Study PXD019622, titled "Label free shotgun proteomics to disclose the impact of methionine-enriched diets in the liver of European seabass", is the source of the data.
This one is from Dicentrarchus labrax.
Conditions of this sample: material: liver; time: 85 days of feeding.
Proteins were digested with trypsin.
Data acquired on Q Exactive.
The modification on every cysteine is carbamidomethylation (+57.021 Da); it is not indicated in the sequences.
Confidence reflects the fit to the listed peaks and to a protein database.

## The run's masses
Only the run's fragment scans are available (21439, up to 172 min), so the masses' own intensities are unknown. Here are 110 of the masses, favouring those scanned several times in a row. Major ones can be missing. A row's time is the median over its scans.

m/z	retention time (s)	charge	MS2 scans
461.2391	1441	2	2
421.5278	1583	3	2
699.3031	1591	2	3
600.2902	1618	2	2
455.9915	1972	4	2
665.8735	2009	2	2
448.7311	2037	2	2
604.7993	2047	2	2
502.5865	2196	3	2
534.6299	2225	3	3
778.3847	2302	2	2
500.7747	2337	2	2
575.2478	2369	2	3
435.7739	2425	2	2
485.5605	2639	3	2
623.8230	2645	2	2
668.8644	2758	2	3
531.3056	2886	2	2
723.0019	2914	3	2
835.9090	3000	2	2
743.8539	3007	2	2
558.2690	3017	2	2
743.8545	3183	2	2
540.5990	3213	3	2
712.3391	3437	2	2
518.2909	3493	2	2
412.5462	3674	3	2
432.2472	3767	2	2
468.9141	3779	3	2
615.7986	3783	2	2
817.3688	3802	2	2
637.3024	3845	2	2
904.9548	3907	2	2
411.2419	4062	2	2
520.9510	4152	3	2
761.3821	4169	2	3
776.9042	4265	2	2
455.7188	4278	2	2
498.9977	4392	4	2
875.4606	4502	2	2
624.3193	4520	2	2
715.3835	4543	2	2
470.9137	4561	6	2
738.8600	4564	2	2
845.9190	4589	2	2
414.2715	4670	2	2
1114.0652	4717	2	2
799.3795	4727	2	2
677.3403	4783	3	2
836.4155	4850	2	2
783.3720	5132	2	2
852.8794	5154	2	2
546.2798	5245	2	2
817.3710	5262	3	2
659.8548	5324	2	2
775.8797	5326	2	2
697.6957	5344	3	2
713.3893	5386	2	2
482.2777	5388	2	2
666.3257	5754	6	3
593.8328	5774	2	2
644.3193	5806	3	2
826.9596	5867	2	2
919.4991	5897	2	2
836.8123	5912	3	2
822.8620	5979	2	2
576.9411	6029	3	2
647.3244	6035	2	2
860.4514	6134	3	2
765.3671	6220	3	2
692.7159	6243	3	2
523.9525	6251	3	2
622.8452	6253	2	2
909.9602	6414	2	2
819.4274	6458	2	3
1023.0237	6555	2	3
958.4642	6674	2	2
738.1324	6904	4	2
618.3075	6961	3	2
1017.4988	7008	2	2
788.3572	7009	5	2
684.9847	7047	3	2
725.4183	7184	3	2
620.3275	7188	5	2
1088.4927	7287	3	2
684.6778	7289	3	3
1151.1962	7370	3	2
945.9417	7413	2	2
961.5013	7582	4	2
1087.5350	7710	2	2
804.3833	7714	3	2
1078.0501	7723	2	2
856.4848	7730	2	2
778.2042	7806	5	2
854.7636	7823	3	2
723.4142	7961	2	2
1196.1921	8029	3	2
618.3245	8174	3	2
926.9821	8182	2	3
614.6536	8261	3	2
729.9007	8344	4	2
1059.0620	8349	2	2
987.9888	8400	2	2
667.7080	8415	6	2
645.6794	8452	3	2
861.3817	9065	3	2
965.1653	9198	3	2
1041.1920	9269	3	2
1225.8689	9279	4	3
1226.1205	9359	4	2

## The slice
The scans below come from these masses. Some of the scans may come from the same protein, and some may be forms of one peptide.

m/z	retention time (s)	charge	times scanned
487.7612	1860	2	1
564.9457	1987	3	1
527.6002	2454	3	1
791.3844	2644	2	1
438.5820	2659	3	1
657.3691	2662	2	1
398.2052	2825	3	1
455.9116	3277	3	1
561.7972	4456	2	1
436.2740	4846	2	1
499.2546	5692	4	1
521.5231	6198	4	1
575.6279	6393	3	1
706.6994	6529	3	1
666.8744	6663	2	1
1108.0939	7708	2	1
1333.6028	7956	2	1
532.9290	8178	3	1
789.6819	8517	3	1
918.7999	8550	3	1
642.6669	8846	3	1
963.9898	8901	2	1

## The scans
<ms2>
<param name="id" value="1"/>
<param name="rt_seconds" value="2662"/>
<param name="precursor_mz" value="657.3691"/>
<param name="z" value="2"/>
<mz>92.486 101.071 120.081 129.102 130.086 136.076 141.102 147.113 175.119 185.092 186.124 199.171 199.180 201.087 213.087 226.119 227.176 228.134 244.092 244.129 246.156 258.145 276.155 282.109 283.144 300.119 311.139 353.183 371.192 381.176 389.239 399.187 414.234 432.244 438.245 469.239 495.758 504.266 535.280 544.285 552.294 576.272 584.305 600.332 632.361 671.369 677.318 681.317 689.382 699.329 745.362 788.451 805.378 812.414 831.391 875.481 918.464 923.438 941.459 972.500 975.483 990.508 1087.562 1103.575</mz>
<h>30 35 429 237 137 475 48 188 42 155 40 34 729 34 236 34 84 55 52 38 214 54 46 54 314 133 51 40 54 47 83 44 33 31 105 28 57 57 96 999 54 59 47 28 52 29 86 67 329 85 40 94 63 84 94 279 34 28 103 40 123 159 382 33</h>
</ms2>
Suggested sequence: LIPDSVGKDIEK 0.99
Source protein: Small ribosomal subunit protein eS1 (RPS3A, A0A8C4I3I6)
Peaks accounted for: 544.285: y10(2+); 199.180: a2; 1087.562: y10; 689.382: y6; 875.481: y8; 129.102: y1-18; 213.087: internal-PD; 147.113: y1; 990.508: y9; 185.092: internal-PD-28; 130.086: y1-17; 300.119: internal-PDS; 438.245: y8(2+); 535.280: y10-18(2+); 788.451: y7; 227.176: b2; 389.239: y3; 504.266: y4; 495.758: y9(2+); 282.109: internal-PDS-18; 258.145: y2-18; 632.361: y5; 584.305: internal-PDSVGK; 276.155: y2; 399.187: internal-PDSV; 186.124: internal-GK; 972.500: y9-18; 244.129: internal-KD; 414.234: internal-GKDI; 671.369: y6-18

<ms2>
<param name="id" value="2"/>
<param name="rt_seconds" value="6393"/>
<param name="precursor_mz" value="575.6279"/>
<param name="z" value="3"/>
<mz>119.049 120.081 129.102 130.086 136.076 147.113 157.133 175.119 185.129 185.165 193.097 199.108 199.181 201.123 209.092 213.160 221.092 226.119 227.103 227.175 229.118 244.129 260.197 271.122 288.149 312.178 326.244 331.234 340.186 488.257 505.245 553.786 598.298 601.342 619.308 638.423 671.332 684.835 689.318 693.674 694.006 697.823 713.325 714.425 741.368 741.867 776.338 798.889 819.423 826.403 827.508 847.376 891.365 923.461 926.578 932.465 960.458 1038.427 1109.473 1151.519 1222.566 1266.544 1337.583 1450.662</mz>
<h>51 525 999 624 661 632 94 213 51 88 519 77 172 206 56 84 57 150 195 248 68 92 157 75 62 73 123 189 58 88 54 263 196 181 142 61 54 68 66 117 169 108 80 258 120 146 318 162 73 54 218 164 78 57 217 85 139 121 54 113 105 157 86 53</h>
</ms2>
Suggested sequence: KDLFDMRPFEDALK 0.99
Source protein: SHC (Src homology 2 domain containing) transforming protein 2 (shc2, A0A8C4DHE1)
Peaks accounted for: 129.102: y1-18; 147.113: y1; 130.086: y1-17; 120.081: Imm-F; 553.786: y9(2+); 227.103: b2-17; 331.234: y3; 798.889: y13(2+); 260.197: y2; 226.119: b2-18; 741.867: y12(2+) iso1; 619.308: b5; 741.368: y12(2+); 697.823: b11(2+); 244.129: b2; 819.423: y7; 684.835: y11(2+); 340.186: b3-17

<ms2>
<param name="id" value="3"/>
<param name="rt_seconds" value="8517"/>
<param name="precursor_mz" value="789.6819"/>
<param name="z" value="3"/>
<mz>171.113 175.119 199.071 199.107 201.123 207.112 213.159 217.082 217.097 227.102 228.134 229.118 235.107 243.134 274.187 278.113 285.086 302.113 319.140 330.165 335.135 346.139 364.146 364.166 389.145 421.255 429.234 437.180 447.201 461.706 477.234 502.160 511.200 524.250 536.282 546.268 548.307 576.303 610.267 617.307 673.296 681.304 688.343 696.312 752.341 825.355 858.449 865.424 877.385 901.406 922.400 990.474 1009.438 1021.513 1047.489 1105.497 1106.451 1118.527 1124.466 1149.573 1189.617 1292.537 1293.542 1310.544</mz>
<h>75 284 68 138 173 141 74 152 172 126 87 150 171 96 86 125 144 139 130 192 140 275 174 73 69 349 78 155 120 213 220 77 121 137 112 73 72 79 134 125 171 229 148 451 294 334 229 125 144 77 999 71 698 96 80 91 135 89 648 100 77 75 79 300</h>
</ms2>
Suggested sequence: FSELVYNGFWDSPECDFVR 0.99
Source protein: Argininosuccinate synthase (ASS, A0A162BRL2)
Peaks accounted for: 922.400: y7; 1009.438: y8; 1124.466: y9; 696.312: y5; 421.255: y3; 825.355: y6; 1310.544: y10; 175.119: y1; 346.139: b3-18; 477.234: b4; 461.706: y7(2+); 330.165: internal-SEL; 364.146: b3; 217.097: b2-18; 235.107: b2; 217.082: internal-SE; 207.112: a2; 335.135: internal-YNG; 302.113: internal-WD; 199.107: internal-PE-28; 1106.451: y9-18; 319.140: internal-NGF; 227.102: internal-PE; 278.113: internal-YN; 536.282: y4; 243.134: internal-EL; 274.187: y2; 576.303: b5; 1293.542: y10-18 iso1; 429.234: internal-SELV; 502.160: internal-PECD; 1292.537: y10-18; 213.159: internal-LV; 548.307: a5; 389.145: internal-WDS; 199.071: internal-SE-18
Probable second peptide in the scan: VEPGSTCAVFGLGAVGLAAVM(+15.99)GCK/3 at m/z 789.72, with 229.118: b2; 364.166: y3; 511.200: y4; 610.267: y5; 681.304: y6; 752.341: y7; 865.424: y8; 901.406: b9; 1021.513: y10; 1105.497: b11; 1149.573: y12

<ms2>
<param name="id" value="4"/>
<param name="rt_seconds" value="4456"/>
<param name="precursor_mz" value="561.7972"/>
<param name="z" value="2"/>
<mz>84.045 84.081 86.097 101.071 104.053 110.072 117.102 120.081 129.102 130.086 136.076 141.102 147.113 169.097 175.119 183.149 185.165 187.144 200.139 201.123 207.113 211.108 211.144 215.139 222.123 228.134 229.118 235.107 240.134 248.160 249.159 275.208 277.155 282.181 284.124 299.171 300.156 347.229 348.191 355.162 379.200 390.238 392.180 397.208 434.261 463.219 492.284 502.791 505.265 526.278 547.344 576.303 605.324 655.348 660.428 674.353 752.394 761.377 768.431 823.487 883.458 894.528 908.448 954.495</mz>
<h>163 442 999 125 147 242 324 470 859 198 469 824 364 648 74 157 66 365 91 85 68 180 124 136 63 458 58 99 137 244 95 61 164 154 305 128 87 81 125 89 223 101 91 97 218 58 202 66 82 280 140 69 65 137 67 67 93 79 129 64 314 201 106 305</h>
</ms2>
Suggested sequence: APADLYLMTK 0.99
Source protein: Argininosuccinate synthase (ASS, A0A162BRL2)
Peaks accounted for: 86.097: Imm-L/I; 129.102: y1-18; 141.102: a2; 169.097: b2; 136.076: Imm-Y; 84.081: Imm-K-17; 147.113: y1; 883.458: y7; 954.495: y8; 284.124: internal-PAD; 526.278: y9(2+); 248.160: y2; 379.200: y3; 492.284: y4; 130.086: y1-17; 277.155: internal-LY; 104.053: Imm-M; 240.134: b3; 655.348: y5; 768.431: y6; 390.238: internal-LYL; 397.208: internal-PADL; 249.159: internal-LY-28; 392.180: internal-DLY; 355.162: b4; 300.156: internal-ADL; 201.123: internal-DL-28; 505.265: internal-DLYL; 222.123: b3-18; 229.118: internal-DL; 463.219: internal-ADLY

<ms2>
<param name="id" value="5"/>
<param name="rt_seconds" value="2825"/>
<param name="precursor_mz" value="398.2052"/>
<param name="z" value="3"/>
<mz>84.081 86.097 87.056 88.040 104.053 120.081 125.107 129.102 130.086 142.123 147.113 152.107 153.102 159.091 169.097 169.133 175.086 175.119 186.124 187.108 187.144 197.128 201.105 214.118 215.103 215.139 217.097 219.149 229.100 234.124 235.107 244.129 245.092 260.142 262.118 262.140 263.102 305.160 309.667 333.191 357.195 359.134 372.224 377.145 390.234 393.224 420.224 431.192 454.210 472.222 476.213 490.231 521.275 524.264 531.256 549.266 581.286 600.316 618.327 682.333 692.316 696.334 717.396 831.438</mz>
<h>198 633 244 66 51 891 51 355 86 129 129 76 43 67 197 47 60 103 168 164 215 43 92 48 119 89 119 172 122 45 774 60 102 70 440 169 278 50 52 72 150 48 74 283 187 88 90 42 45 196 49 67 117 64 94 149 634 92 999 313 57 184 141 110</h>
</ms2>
Suggested sequence: VDFNVPMKDK 0.99
Source protein: Phosphoglycerate kinase (pgk1, A0A8C4IFY6)
Peaks accounted for: 618.327: y5; 120.081: Imm-F; 129.102: y1-18; 377.145: internal-DFN; 87.056: Imm-N; 84.081: Imm-K-17; 472.222: internal-PMKD; 390.234: y3; 262.140: y2; 187.108: a2; 357.195: internal-PMK; 717.396: y6; 147.113: y1; 215.103: b2; 521.275: y4; 831.438: y7; 600.316: y5-18; 130.086: y1-17; 372.224: y3-18; 88.040: Imm-D; 244.129: y2-18; 309.667: y5(2+); 104.053: Imm-M; 476.213: b4

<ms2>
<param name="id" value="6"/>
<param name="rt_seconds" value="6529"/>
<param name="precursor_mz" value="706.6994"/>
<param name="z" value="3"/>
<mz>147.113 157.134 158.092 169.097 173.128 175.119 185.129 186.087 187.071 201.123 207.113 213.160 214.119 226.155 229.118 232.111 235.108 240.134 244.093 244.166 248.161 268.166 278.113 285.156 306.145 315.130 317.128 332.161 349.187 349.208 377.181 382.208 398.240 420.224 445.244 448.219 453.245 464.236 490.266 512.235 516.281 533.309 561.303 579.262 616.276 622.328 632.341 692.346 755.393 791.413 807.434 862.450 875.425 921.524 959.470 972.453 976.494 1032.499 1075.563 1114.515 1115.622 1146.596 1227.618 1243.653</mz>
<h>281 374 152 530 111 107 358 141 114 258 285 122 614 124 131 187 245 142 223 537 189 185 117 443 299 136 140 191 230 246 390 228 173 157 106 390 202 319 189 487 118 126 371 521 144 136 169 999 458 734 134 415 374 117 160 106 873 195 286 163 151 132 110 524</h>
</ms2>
Suggested sequence: AAAYALADQPAVNAVIDDTTK 0.90
Source protein: Dihydrolipoyllysine-residue succinyltransferase component of 2-oxoglutarate dehydrogenase complex, mitochondrial (dlst, A0A8C4EJH4)
Peaks accounted for: 692.346: y6; 976.494: y9; 791.413: y7; 214.119: b3; 169.097: internal-PA; 1243.653: y12; 579.262: y5; 285.156: internal-AVN; 862.450: y8; 448.219: b5; 377.181: b4; 157.134: internal-AL-28; 875.425: b9; 561.303: b6; 185.129: internal-AL; 464.236: y4; 306.145: internal-AAY; 1075.563: y10; 207.113: internal-AY-28; 147.113: y1; 201.123: internal-ID-28; 349.208: y3; 235.108: internal-AY; 349.187: a4; 382.208: internal-PAVN; 244.093: internal-DQ; 453.245: internal-PAVNA; 248.161: y2; 268.166: internal-PAV; 398.240: internal-NAVI; 632.341: b7; 959.470: y9-17; 420.224: a5; 158.092: internal-NA-28; 186.087: internal-NA; 622.328: y12(2+); 315.130: internal-ADQ; 1146.596: y11; 229.118: internal-ID; 533.309: a6; 213.160: internal-VI; 187.071: internal-AD

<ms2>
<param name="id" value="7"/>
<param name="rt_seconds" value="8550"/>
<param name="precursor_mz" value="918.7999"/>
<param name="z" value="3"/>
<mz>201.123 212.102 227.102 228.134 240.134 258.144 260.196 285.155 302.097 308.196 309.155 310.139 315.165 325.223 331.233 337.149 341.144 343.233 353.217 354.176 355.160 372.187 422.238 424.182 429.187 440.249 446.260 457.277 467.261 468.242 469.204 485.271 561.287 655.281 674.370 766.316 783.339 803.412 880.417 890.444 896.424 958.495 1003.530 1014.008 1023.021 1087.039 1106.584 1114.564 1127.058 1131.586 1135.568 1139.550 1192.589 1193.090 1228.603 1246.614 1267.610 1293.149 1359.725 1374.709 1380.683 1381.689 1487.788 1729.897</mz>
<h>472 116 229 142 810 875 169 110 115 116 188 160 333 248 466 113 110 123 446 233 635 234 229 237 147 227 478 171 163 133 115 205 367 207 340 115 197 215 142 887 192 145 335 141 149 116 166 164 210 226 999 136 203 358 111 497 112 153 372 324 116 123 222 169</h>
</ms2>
Suggested sequence: GISLNPEQWNQLKDQISEIDDAIK 0.99
Source protein: Activated RNA polymerase II transcriptional coactivator p15 (sub1b, A0A8C4IDM1)
Peaks accounted for: 1135.568: y19(2+); 890.444: y8; 258.144: b3; 240.134: b3-18; 355.160: internal-PEQ; 1246.614: y11; 446.260: y4; 201.123: internal-IS; 331.233: y3; 353.217: b4-18; 561.287: y5; 1193.090: y20(2+) iso1; 674.370: y6; 1003.530: y9; 315.165: internal-SLN; 1374.709: y12; 372.187: internal-KDQ; 227.102: internal-PE; 1131.586: y10; 1487.788: y13; 803.412: y7; 1127.058: y19-17(2+); 655.281: internal-PEQWN; 485.271: b5; 1192.589: y20(2+); 783.339: internal-PEQWNQ; 457.277: a5; 260.196: y2; 1729.897: y15; 1114.564: y10-17; 467.261: b5-18; 429.187: internal-QWN; 958.495: y16(2+); 228.134: internal-LN; 1014.008: y17-17(2+); 1139.550: b10; 468.242: b5-17; 1381.689: b12 iso1; 1087.039: y18(2+); 1380.683: b12; 212.102: internal-NP; 302.097: internal-DDA; 469.204: internal-NPEQ; 337.149: internal-PEQ-18; 1267.610: b11; 1228.603: y11-18; 341.144: internal-NPE

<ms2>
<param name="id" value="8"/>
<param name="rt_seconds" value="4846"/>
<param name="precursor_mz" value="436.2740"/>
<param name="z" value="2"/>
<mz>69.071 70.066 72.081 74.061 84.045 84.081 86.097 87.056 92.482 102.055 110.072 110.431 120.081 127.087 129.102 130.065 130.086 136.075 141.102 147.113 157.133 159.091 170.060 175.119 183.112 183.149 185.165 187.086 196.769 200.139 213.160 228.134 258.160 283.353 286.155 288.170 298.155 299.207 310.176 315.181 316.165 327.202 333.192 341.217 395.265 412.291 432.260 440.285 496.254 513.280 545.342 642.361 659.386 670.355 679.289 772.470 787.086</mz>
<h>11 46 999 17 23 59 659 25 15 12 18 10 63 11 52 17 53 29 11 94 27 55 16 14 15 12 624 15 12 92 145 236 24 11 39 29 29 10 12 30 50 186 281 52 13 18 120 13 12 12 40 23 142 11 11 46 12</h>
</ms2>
Suggested sequence: VLNIVWK 0.99
Source protein: Uncharacterized protein (slc25a1b, A0A8P4GNK8)
Peaks accounted for: 72.081: Imm-V; 86.097: Imm-L/I; 185.165: a2; 333.192: y2; 228.134: internal-LN; 327.202: b3; 213.160: b2; 659.386: y5; 432.260: y3; 147.113: y1; 200.139: internal-LN-28; 84.081: Imm-K-17; 159.091: Imm-W; 130.086: y1-17; 341.217: internal-LNI; 129.102: y1-18; 316.165: y2-17; 772.470: y6; 545.342: y4; 286.155: internal-VW; 315.181: y2-18; 87.056: Imm-N; 258.160: internal-VW-28; 642.361: y5-17; 412.291: a4; 440.285: b4; 513.280: internal-NIVW; 310.176: b3-17; 299.207: a3

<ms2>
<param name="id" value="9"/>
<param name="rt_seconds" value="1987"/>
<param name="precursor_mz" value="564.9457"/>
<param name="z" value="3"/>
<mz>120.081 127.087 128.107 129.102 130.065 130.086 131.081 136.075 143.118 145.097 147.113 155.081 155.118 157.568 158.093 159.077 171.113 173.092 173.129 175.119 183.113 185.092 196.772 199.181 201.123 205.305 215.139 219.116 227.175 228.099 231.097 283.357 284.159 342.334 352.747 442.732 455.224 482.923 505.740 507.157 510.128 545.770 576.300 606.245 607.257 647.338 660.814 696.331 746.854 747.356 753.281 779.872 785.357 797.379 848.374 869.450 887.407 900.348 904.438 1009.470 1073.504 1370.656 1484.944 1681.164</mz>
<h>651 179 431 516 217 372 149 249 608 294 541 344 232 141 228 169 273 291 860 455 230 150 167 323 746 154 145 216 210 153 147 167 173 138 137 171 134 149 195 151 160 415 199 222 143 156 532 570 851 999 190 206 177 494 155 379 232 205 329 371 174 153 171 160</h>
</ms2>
Suggested sequence: VTTATEAAEREEVMR 0.90
Source protein: Protein numb homolog (numb, A0A8C4GPU9)
Peaks accounted for: 747.356: y13(2+) iso1; 173.129: a2; 746.854: y13(2+); 201.123: b2; 696.331: y12(2+); 660.814: y11(2+); 797.379: y14(2+); 175.119: y1; 545.770: y9(2+); 183.113: b2-18; 158.093: y1-17; 1073.504: y9-17; 284.159: b3-18

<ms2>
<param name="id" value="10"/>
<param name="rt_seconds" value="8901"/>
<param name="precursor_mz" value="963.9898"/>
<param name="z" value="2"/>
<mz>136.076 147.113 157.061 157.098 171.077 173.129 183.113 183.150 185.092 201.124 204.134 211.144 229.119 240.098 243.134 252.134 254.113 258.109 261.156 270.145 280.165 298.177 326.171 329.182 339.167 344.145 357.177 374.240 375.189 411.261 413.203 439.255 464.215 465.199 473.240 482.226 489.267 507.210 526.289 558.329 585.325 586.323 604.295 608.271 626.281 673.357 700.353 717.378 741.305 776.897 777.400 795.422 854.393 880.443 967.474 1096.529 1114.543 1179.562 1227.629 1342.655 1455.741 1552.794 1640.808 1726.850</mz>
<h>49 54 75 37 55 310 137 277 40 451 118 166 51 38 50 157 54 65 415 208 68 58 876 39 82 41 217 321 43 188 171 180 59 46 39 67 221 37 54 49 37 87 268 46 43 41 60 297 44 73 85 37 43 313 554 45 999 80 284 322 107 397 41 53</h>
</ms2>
Suggested sequence: VTSSPLDIFSYLN(+0.98)DIGGK 0.99
Source protein: Argininosuccinate synthase (ASS, A0A162BRL2)
Peaks accounted for: 1114.543: y10; 326.171: internal-PLD; 967.474: y9; 201.124: b2; 261.156: y3; 1552.794: y14; 1342.655: y12; 374.240: y4; 880.443: y8; 173.129: a2; 717.378: y7; 1227.629: y11; 183.150: internal-PL-28; 604.295: y6; 489.267: y5; 357.177: b4-18; 270.145: b3-18; 439.255: internal-PLDI; 413.203: internal-SPLD; 211.144: internal-PL; 183.113: b2-18; 204.134: y2; 1455.741: y13; 586.323: internal-PLDIF; 777.400: y14(2+) iso1; 776.897: y14(2+); 280.165: internal-SPL-18; 700.353: b7; 298.177: internal-SPL; 147.113: y1; 1726.850: y16; 229.119: internal-LD; 136.076: Imm-Y; 1096.529: y10-18; 375.189: b4; 673.357: internal-PLDIFS; 344.145: internal-LN(+0.98)D; 185.092: internal-SP; 157.098: internal-SP-28; 507.210: internal-YLN(+0.98)D; 795.422: b8-18; 585.325: b6

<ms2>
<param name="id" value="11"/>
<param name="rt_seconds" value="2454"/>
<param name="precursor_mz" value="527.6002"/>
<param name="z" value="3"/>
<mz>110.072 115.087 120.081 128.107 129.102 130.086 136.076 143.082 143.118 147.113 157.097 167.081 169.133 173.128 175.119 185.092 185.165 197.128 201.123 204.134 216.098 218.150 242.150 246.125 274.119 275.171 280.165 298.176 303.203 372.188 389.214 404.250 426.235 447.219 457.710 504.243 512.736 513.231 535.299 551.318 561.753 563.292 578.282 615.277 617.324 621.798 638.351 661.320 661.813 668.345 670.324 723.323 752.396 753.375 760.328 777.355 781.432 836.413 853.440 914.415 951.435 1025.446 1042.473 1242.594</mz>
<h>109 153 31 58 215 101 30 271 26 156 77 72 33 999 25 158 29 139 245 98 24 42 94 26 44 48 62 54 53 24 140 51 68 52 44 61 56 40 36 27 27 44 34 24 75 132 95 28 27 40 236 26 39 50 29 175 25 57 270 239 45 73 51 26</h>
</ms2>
Suggested sequence: AAVPSIQHCLDNGAK 0.99
Source protein: Phosphoglycerate kinase (pgk1, A0A8C4IFY6)
Peaks accounted for: 143.082: b2; 201.123: y2-17; 914.415: y8; 670.324: y12(2+); 129.102: y1-18; 777.355: y7; 185.092: internal-PS; 147.113: y1; 115.087: a2; 389.214: y4; 197.128: internal-VP; 621.798: y11(2+); 110.072: Imm-H; 130.086: y1-17; 242.150: b3; 157.097: internal-PS-28; 617.324: y6; 1025.446: y9-17; 167.081: internal-PS-18; 426.235: b5; 280.165: internal-PSI-18; 504.243: y5; 512.736: y9-18(2+); 298.176: internal-PSI; 447.219: y12(3+); 1042.473: y9; 275.171: y3; 563.292: internal-PSIQH; 457.710: y8(2+); 218.150: y2; 513.231: y9-17(2+); 578.282: y10(2+); 169.133: internal-VP-28; 760.328: y7-17; 661.320: y12-18(2+); 661.813: y12-17(2+); 1242.594: y11; 723.323: internal-PSIQHC; 372.188: y4-17

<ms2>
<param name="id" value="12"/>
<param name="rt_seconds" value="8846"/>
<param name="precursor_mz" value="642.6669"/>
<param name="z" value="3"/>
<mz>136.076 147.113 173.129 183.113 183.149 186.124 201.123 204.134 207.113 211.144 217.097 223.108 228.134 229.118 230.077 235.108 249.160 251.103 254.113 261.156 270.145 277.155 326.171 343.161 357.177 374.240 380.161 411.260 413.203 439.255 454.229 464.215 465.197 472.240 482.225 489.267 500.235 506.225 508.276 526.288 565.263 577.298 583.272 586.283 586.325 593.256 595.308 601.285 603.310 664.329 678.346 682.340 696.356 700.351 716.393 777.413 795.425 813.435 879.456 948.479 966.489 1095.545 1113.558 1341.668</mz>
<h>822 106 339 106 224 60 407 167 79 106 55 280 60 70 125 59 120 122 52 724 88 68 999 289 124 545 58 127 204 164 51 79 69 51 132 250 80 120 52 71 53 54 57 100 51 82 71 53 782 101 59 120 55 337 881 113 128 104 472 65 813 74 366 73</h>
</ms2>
Against scan 10, the neutral mass is about 0.99 Da lighter. Recurring here: that scan's b2, b7, y1, y2, y3, y4 and y5. Moved by the same mass: scan 10's y6 to 603.310, y7 to 716.393, y8 to 879.456, y9 to 966.489, y10 to 1113.558.
Suggested sequence: VTSSPLDIFSYLNDIGGK 0.99
Source protein: Argininosuccinate synthase (ASS, A0A162BRL2)
Peaks accounted for: 326.171: internal-PLD; 716.393: y7; 136.076: Imm-Y; 966.489: y9; 603.310: y6; 261.156: y3; 374.240: y4; 879.456: y8; 201.123: b2; 1113.558: y10; 173.129: a2; 700.351: b7; 343.161: internal-LND; 223.108: internal-SY-28; 489.267: y5; 183.149: internal-PL-28; 413.203: internal-SPLD; 204.134: y2; 439.255: internal-PLDI; 795.425: b8-18; 230.077: internal-ND; 357.177: b4-18; 251.103: internal-SY; 506.225: internal-YLND; 249.160: internal-YL-28; 682.340: b7-18; 211.144: internal-PL; 183.113: b2-18; 147.113: y1; 813.435: b8; 586.283: y6-17; 270.145: b3-18; 207.113: internal-FS-28; 1095.545: y10-18; 1341.668: y12; 229.118: internal-LD; 277.155: internal-YL; 948.479: y9-18; 228.134: internal-LN; 186.124: y2-18; 235.108: internal-FS; 217.097: internal-FS-18; 586.325: internal-PLDIF; 472.240: b5; 454.229: b5-18

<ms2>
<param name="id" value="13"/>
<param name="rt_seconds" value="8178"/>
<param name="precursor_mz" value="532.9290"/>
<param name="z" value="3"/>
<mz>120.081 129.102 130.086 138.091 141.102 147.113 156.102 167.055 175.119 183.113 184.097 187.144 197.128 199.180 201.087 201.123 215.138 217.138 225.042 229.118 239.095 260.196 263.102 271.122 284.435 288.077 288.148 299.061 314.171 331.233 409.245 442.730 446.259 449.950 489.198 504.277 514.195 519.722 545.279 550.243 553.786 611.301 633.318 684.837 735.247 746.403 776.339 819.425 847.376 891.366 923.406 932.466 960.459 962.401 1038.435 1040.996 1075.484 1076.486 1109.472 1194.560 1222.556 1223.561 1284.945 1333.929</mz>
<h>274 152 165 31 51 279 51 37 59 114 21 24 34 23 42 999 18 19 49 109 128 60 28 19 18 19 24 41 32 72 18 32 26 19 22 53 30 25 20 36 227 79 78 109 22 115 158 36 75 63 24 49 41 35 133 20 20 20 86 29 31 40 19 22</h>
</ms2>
Against scan 2, this peptide measures about 128.10 Da lighter. Recurring here: scan 2's y1, y2, y3, y7, y9(2+) and y11(2+).
Suggested sequence: DLFDMRPFEDALK 0.99
Source protein: SHC (Src homology 2 domain containing) transforming protein 2 (shc2, A0A8C4DHE1)
Peaks accounted for: 201.123: a2; 147.113: y1; 120.081: Imm-F; 553.786: y9(2+); 130.086: y1-17; 129.102: y1-18; 229.118: b2; 684.837: y11(2+); 611.301: y10(2+); 331.233: y3; 260.196: y2; 550.243: internal-FDMR; 819.425: y7; 263.102: internal-FD; 446.259: y4; 288.148: internal-MR; 489.198: internal-PFED; 545.279: y9-17(2+)

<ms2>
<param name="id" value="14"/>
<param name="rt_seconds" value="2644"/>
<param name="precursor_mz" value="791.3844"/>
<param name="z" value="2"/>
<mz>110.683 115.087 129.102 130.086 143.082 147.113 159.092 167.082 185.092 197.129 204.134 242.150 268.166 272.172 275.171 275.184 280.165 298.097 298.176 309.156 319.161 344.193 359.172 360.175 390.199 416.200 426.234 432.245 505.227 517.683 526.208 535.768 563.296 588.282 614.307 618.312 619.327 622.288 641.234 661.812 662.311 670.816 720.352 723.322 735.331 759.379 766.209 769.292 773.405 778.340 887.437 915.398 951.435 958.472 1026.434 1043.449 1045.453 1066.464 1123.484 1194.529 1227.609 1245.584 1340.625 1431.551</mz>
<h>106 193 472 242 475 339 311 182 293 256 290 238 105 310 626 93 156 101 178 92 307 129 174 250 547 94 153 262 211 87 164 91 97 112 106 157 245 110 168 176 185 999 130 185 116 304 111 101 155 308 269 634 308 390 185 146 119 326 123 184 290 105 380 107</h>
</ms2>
Relative to scan 11, this peptide measures about 0.98 Da heavier. Shared peaks include that scan's b2, b3, b5, y1 and y3. Moved by the same mass: scan 11's y4 to 390.199, y5 to 505.227, y6 to 618.312, y7 to 778.340, y8 to 915.398.
Suggested sequence: AAVPSIQHCLDN(+0.98)GAK 0.99
Source protein: Phosphoglycerate kinase (pgk1, A0A8C4IFY6)
Peaks accounted for: 670.816: y12(2+); 915.398: y8; 275.171: y3; 390.199: y4; 143.082: b2; 129.102: y1-18; 1340.625: y12; 147.113: y1; 778.340: y7; 185.092: internal-PS; 197.129: internal-VP; 130.086: y1-17; 242.150: b3; 505.227: y5; 115.087: a2; 723.322: internal-PSIQHC; 1026.434: y9-17; 662.311: y12-18(2+) iso1; 167.082: internal-PS-18; 298.176: internal-PSI; 661.812: y12-18(2+); 526.208: internal-HCLD; 618.312: y6; 280.165: internal-PSI-18; 426.234: b5; 1043.449: y9; 720.352: y13(2+); 588.282: b11-17(2+); 622.288: y11(2+); 268.166: internal-AVP; 298.097: internal-HC; 563.296: internal-PSIQH

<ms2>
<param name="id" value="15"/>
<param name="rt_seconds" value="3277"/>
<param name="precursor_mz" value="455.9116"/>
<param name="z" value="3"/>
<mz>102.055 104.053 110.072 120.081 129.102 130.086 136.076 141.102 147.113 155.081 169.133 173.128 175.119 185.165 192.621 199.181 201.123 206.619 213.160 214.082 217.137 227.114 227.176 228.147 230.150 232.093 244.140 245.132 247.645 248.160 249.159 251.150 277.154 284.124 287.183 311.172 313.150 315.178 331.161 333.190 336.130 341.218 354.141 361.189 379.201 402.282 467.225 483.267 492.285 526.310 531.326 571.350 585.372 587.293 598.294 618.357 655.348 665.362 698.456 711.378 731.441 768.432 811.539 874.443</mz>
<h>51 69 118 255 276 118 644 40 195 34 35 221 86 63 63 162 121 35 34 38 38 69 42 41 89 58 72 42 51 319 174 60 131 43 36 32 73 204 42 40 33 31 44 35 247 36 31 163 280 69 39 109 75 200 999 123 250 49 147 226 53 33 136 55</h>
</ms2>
Compared with scan 4, the neutral mass is about 243.13 Da heavier. The peaks in common include that scan's y1, y2, y3, y4, y5 and y6. Moved by the same mass: scan 4's b3 to 483.267 (b5 here), b4 to 598.294 (b6 here).
Suggested sequence: SRAPADLYLMTK 0.99
Source protein: Argininosuccinate synthase (ASS, A0A162BRL2)
Peaks accounted for: 598.294: b6; 136.076: Imm-Y; 248.160: y2; 492.285: y4; 129.102: y1-18; 655.348: y5; 379.201: y3; 711.378: b7; 315.178: b3; 147.113: y1; 249.159: internal-LY-28; 483.267: b5; 277.154: internal-LY; 130.086: y1-17; 230.150: y2-18; 244.140: b2; 104.053: Imm-M; 227.114: b2-17; 874.443: b8; 284.124: internal-PAD; 245.132: internal-LM; 228.147: internal-RA; 217.137: internal-LM-28; 287.183: a3; 206.619: b4(2+); 361.189: y3-18; 768.432: y6

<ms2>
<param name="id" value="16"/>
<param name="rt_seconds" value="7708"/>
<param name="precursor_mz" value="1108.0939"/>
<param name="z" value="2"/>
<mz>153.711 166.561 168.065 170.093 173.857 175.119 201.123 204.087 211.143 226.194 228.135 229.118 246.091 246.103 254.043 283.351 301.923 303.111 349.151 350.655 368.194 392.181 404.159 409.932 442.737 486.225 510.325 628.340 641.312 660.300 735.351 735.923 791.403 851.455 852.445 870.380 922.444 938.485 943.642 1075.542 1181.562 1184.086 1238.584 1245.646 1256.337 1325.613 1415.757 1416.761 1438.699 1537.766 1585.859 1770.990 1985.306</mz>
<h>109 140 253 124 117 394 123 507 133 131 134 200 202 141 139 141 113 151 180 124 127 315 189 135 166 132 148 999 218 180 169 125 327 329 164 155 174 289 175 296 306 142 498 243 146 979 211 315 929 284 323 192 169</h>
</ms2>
Suggested sequence: NMGTLLGLGLGLHSPLYTETK 0.99
Source protein: Glucose-6-phosphatase (g6pc1a.1, A0A8P4K324)
Peaks accounted for: 851.455: y7; 1585.859: y15; 1416.761: y13 iso1; 1075.542: y9; 938.485: y8; 1245.646: y11; 641.312: y5; 1415.757: y13; 246.091: b2; 404.159: b4; 303.111: b3
Probable second peptide in the scan: DLYANTVLSGGTTMYPGIADR/2 at m/z 1108.04, with 175.119: y1; 229.118: b2; 392.181: b3; 628.340: y6; 791.403: y7; 922.444: y8; 1181.562: y11; 1238.584: y12; 1325.613: y13; 1438.699: y14; 1537.766: y15

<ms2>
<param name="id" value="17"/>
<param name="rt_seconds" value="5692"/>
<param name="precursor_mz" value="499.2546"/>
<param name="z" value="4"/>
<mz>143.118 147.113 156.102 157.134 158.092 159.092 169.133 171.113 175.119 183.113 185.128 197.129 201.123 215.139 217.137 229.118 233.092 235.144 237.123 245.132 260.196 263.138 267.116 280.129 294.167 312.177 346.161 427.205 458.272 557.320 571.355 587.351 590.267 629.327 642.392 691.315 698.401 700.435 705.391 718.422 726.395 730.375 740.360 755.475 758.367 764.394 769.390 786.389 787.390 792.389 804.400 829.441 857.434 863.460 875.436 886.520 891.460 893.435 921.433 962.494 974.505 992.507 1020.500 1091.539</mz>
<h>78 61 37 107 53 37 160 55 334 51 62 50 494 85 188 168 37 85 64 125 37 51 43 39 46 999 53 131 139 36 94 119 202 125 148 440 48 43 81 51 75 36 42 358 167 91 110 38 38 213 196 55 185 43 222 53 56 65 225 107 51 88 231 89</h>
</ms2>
Suggested sequence: VEIRPMMYVALTYDHR 0.99
Source protein: Dihydrolipoyllysine-residue succinyltransferase component of 2-oxoglutarate dehydrogenase complex, mitochondrial (dlst, A0A8C4EJH4)
Peaks accounted for: 312.177: y2; 201.123: a2; 691.315: y5; 175.119: y1; 1020.500: b8; 875.436: y7; 590.267: y4; 804.400: y6; 857.434: b7; 229.118: b2; 427.205: y3; 157.134: internal-AL-28; 992.507: a8; 215.139: internal-LT; 235.144: internal-YV-28; 143.118: internal-VA-28; 726.395: b6; 185.128: internal-AL; 171.113: internal-VA; 829.441: a7; 346.161: y5(2+); 158.092: y1-17; 974.505: y8; 263.138: internal-YV; 197.129: internal-LT-18; 698.401: a6; 294.167: y2-18; 787.390: y6-18 iso1; 786.389: y6-18

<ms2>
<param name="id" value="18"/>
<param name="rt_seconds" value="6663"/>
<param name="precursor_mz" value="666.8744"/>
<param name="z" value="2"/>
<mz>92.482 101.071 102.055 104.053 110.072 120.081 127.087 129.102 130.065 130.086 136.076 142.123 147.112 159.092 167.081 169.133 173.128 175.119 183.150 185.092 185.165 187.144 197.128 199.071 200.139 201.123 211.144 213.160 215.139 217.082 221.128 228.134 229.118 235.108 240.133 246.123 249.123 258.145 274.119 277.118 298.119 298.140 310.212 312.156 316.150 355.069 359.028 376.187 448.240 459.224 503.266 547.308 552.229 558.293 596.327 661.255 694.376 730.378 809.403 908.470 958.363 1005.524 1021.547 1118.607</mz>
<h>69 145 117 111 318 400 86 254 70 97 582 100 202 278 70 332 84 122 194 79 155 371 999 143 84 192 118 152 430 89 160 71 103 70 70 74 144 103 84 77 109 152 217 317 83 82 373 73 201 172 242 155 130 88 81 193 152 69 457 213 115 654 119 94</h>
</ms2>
Suggested sequence: ITLPVDFVTAEK 0.99
Source protein: Phosphoglycerate kinase (pgk1, A0A8C4IFY6)
Peaks accounted for: 197.128: b2-18; 1005.524: y9; 809.403: y7; 215.139: b2; 120.081: Imm-F; 187.144: a2; 312.156: internal-PVD; 129.102: y1-18; 503.266: y9(2+); 310.212: b3-18; 908.470: y8; 147.112: y1; 448.240: y4; 183.150: internal-LP-28; 201.123: internal-VT; 459.224: internal-PVDF; 547.308: y5; 694.376: y6; 211.144: internal-LP; 102.055: Imm-E; 258.145: y2-18; 130.086: y1-17; 1118.607: y10; 558.293: internal-PVDFV; 173.128: internal-VT-28

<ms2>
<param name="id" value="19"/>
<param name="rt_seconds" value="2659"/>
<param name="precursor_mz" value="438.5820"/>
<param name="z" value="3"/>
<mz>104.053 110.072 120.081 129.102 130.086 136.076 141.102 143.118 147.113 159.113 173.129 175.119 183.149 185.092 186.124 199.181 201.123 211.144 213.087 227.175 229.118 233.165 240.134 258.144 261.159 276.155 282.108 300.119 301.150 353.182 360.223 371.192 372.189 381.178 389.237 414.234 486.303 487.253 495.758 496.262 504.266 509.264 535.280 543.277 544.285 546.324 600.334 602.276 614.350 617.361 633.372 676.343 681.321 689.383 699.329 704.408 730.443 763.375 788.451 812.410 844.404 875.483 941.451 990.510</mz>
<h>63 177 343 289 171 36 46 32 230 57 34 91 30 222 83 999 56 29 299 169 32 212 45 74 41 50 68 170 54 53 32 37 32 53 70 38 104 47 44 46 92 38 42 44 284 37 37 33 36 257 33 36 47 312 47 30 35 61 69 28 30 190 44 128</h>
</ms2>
Same neutral mass as scan 1, in a different charge state and at about the same time. Recurring here: scan 1's y3, y4, y6, y7, y8, y9, y9(2+) and y10(2+).
Suggested sequence: LIPDSVGKDIEK 0.99
Source protein: Small ribosomal subunit protein eS1 (RPS3A, A0A8C4I3I6)
Peaks accounted for: 199.181: a2; 689.383: y6; 213.087: internal-PD; 129.102: y1-18; 544.285: y10(2+); 147.113: y1; 185.092: internal-PD-28; 875.483: y8; 130.086: y1-17; 300.119: internal-PDS; 227.175: b2; 990.510: y9; 504.266: y4; 186.124: internal-GK; 258.144: y2-18; 389.237: y3; 788.451: y7; 282.108: internal-PDS-18; 201.123: internal-DI-28; 301.150: internal-GKD; 276.155: y2; 496.262: y9(2+) iso1; 495.758: y9(2+); 535.280: y10-18(2+); 414.234: internal-GKDI; 614.350: y5-18; 229.118: internal-DI; 183.149: internal-IP-28; 211.144: internal-IP

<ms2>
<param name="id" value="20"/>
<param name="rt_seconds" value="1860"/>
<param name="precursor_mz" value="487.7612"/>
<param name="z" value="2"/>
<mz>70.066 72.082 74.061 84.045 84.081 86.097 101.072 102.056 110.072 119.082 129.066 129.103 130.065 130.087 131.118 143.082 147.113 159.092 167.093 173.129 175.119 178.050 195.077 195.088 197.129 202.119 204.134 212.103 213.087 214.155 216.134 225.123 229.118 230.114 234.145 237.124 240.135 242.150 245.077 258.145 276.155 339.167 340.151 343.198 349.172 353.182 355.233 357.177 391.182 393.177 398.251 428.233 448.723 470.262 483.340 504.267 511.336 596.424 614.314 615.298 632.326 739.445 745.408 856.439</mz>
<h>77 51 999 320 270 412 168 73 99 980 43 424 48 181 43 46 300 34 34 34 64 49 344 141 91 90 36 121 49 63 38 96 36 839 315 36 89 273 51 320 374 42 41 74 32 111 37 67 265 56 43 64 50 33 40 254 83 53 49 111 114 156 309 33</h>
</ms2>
Suggested sequence: TQLQLDEK 0.99
Source protein: Uncharacterized protein (slc25a1b, A0A8P4GNK8)
Peaks accounted for: 74.061: a1; 230.114: b2; 129.103: y1-18; 86.097: Imm-L/I; 276.155: y2; 84.045: Imm-E-18; 258.145: y2-18; 745.408: y6; 147.113: y1; 242.150: internal-QL; 84.081: Imm-K-17; 391.182: y3; 504.267: y4; 130.087: y1-17; 101.072: Imm-Q; 212.103: b2-18; 632.326: y5; 615.298: y5-17; 202.119: a2; 343.198: b3; 102.056: Imm-E; 357.177: internal-QLD; 428.233: y7-18(2+); 214.155: internal-QL-28; 245.077: internal-DE; 213.087: b2-17; 614.314: y5-18; 355.233: internal-LQL; 229.118: internal-LD; 470.262: internal-LQLD; 856.439: y7-17

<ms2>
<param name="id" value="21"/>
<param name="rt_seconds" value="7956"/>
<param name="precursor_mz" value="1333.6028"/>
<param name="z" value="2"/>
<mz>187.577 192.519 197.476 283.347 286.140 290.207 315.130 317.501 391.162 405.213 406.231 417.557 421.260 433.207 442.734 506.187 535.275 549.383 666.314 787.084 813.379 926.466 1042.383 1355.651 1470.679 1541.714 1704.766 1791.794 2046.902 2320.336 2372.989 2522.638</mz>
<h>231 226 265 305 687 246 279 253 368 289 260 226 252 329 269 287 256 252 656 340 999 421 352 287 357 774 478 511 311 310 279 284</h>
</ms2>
Suggested sequence: AVDFQDAQSYADDNSLLFMETSAK 0.99
Source protein: small monomeric GTPase (A0A8P4GB78)
Peaks accounted for: 813.379: y7; 1541.714: y14; 286.140: b3; 666.314: y6; 1791.794: y16; 1704.766: y15; 926.466: y8; 391.162: internal-DFQ; 1470.679: y13; 433.207: b4; 405.213: a4; 1355.651: y12; 506.187: internal-DFQD; 315.130: internal-QDA; 406.231: y4; 535.275: y5

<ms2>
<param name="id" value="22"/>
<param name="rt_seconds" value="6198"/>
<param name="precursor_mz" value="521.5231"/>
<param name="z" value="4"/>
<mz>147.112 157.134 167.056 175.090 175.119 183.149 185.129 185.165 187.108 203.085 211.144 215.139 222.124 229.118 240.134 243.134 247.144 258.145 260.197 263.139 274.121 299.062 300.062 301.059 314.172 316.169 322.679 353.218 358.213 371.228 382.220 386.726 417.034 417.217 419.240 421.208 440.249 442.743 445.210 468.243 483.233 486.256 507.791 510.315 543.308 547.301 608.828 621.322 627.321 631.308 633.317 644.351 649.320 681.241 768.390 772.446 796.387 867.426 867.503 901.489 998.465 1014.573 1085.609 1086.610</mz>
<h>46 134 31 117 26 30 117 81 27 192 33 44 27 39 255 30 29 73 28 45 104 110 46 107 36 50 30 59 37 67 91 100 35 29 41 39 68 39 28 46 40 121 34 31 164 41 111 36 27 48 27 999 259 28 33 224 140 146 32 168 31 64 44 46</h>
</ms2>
Suggested sequence: KELDYFAMALEKPQRPF 0.99
Source protein: Phosphoglycerate kinase (pgk1, A0A8C4IFY6)
Peaks accounted for: 644.351: y5; 649.320: b5; 240.134: b2-18; 772.446: y6; 203.085: internal-AM; 901.489: y7; 543.308: y9(2+); 867.426: b7; 796.387: b6; 157.134: internal-AL-28; 486.256: b4; 185.129: internal-AL; 175.090: internal-AM-28; 608.828: y10(2+); 274.121: internal-AMA; 386.726: y6(2+); 382.220: internal-PQR; 258.145: b2; 371.228: b3; 1014.573: y8; 353.218: b3-18; 316.169: internal-MAL; 631.308: b5-18; 1086.610: y9 iso1; 468.243: b4-18; 263.139: y2; 215.139: internal-EL-28; 1085.609: y9; 419.240: y3; 547.301: y4; 229.118: internal-LD; 314.172: internal-ALE; 621.322: a5; 507.791: y8(2+); 768.390: a6; 998.465: b8; 510.315: internal-KPQR; 243.134: internal-EL; 322.679: y5(2+); 445.210: internal-MALE; 627.321: y5-17

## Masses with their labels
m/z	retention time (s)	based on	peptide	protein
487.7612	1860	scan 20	TQLQLDEK	slc25a1b
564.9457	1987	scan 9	VTTATEAAEREEVMR	numb
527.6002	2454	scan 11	AAVPSIQHCLDNGAK	pgk1
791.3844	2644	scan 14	AAVPSIQHCLDN(+0.98)GAK	pgk1
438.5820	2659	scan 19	LIPDSVGKDIEK	RPS3A
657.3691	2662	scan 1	LIPDSVGKDIEK	RPS3A
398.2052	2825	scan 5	VDFNVPMKDK	pgk1
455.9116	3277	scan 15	SRAPADLYLMTK	ASS
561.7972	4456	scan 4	APADLYLMTK	ASS
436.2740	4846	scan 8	VLNIVWK	slc25a1b
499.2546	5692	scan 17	VEIRPMMYVALTYDHR	dlst
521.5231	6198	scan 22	KELDYFAMALEKPQRPF	pgk1
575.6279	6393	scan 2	KDLFDMRPFEDALK	shc2
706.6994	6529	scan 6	AAAYALADQPAVNAVIDDTTK	dlst
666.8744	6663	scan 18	ITLPVDFVTAEK	pgk1
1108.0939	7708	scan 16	NMGTLLGLGLGLHSPLYTETK	g6pc1a.1
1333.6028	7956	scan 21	AVDFQDAQSYADDNSLLFMETSAK	small monomeric GTPase (A0A8P4GB78)
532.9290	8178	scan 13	DLFDMRPFEDALK	shc2
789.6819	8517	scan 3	FSELVYNGFWDSPECDFVR	ASS
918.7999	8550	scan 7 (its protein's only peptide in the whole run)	GISLNPEQWNQLKDQISEIDDAIK	sub1b (rests on one peptide)
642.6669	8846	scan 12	VTSSPLDIFSYLNDIGGK	ASS
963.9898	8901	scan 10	VTSSPLDIFSYLN(+0.98)DIGGK	ASS

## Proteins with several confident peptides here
- Scans 2 and 13: 2 peptides of SHC (Src homology 2 domain containing) transforming protein 2 (shc2, A0A8C4DHE1). These scans cover residues 562-575 of its 719 residues.
- Scans 3, 4, 10, 12 and 15: 4 peptides of Argininosuccinate synthase (ASS, A0A162BRL2). These scans cover residues 200-211, 243-260 and 317-335 of its 413 residues.
- Scans 5, 11, 14, 18 and 22: 4 peptides of Phosphoglycerate kinase (pgk1, A0A8C4IFY6). These scans cover residues 23-32, 42-56, 193-209 and 281-292 of its 418 residues.
- Scans 6 and 17: 2 peptides of Dihydrolipoyllysine-residue succinyltransferase component of 2-oxoglutarate dehydrogenase complex, mitochondrial (dlst, A0A8C4EJH4). These scans cover residues 294-314 and 417-432 of its 460 residues.
- Scans 8 and 20: 2 peptides of Uncharacterized protein (slc25a1b, A0A8P4GNK8). These scans cover residues 83-90 and 335-341 of its 343 residues.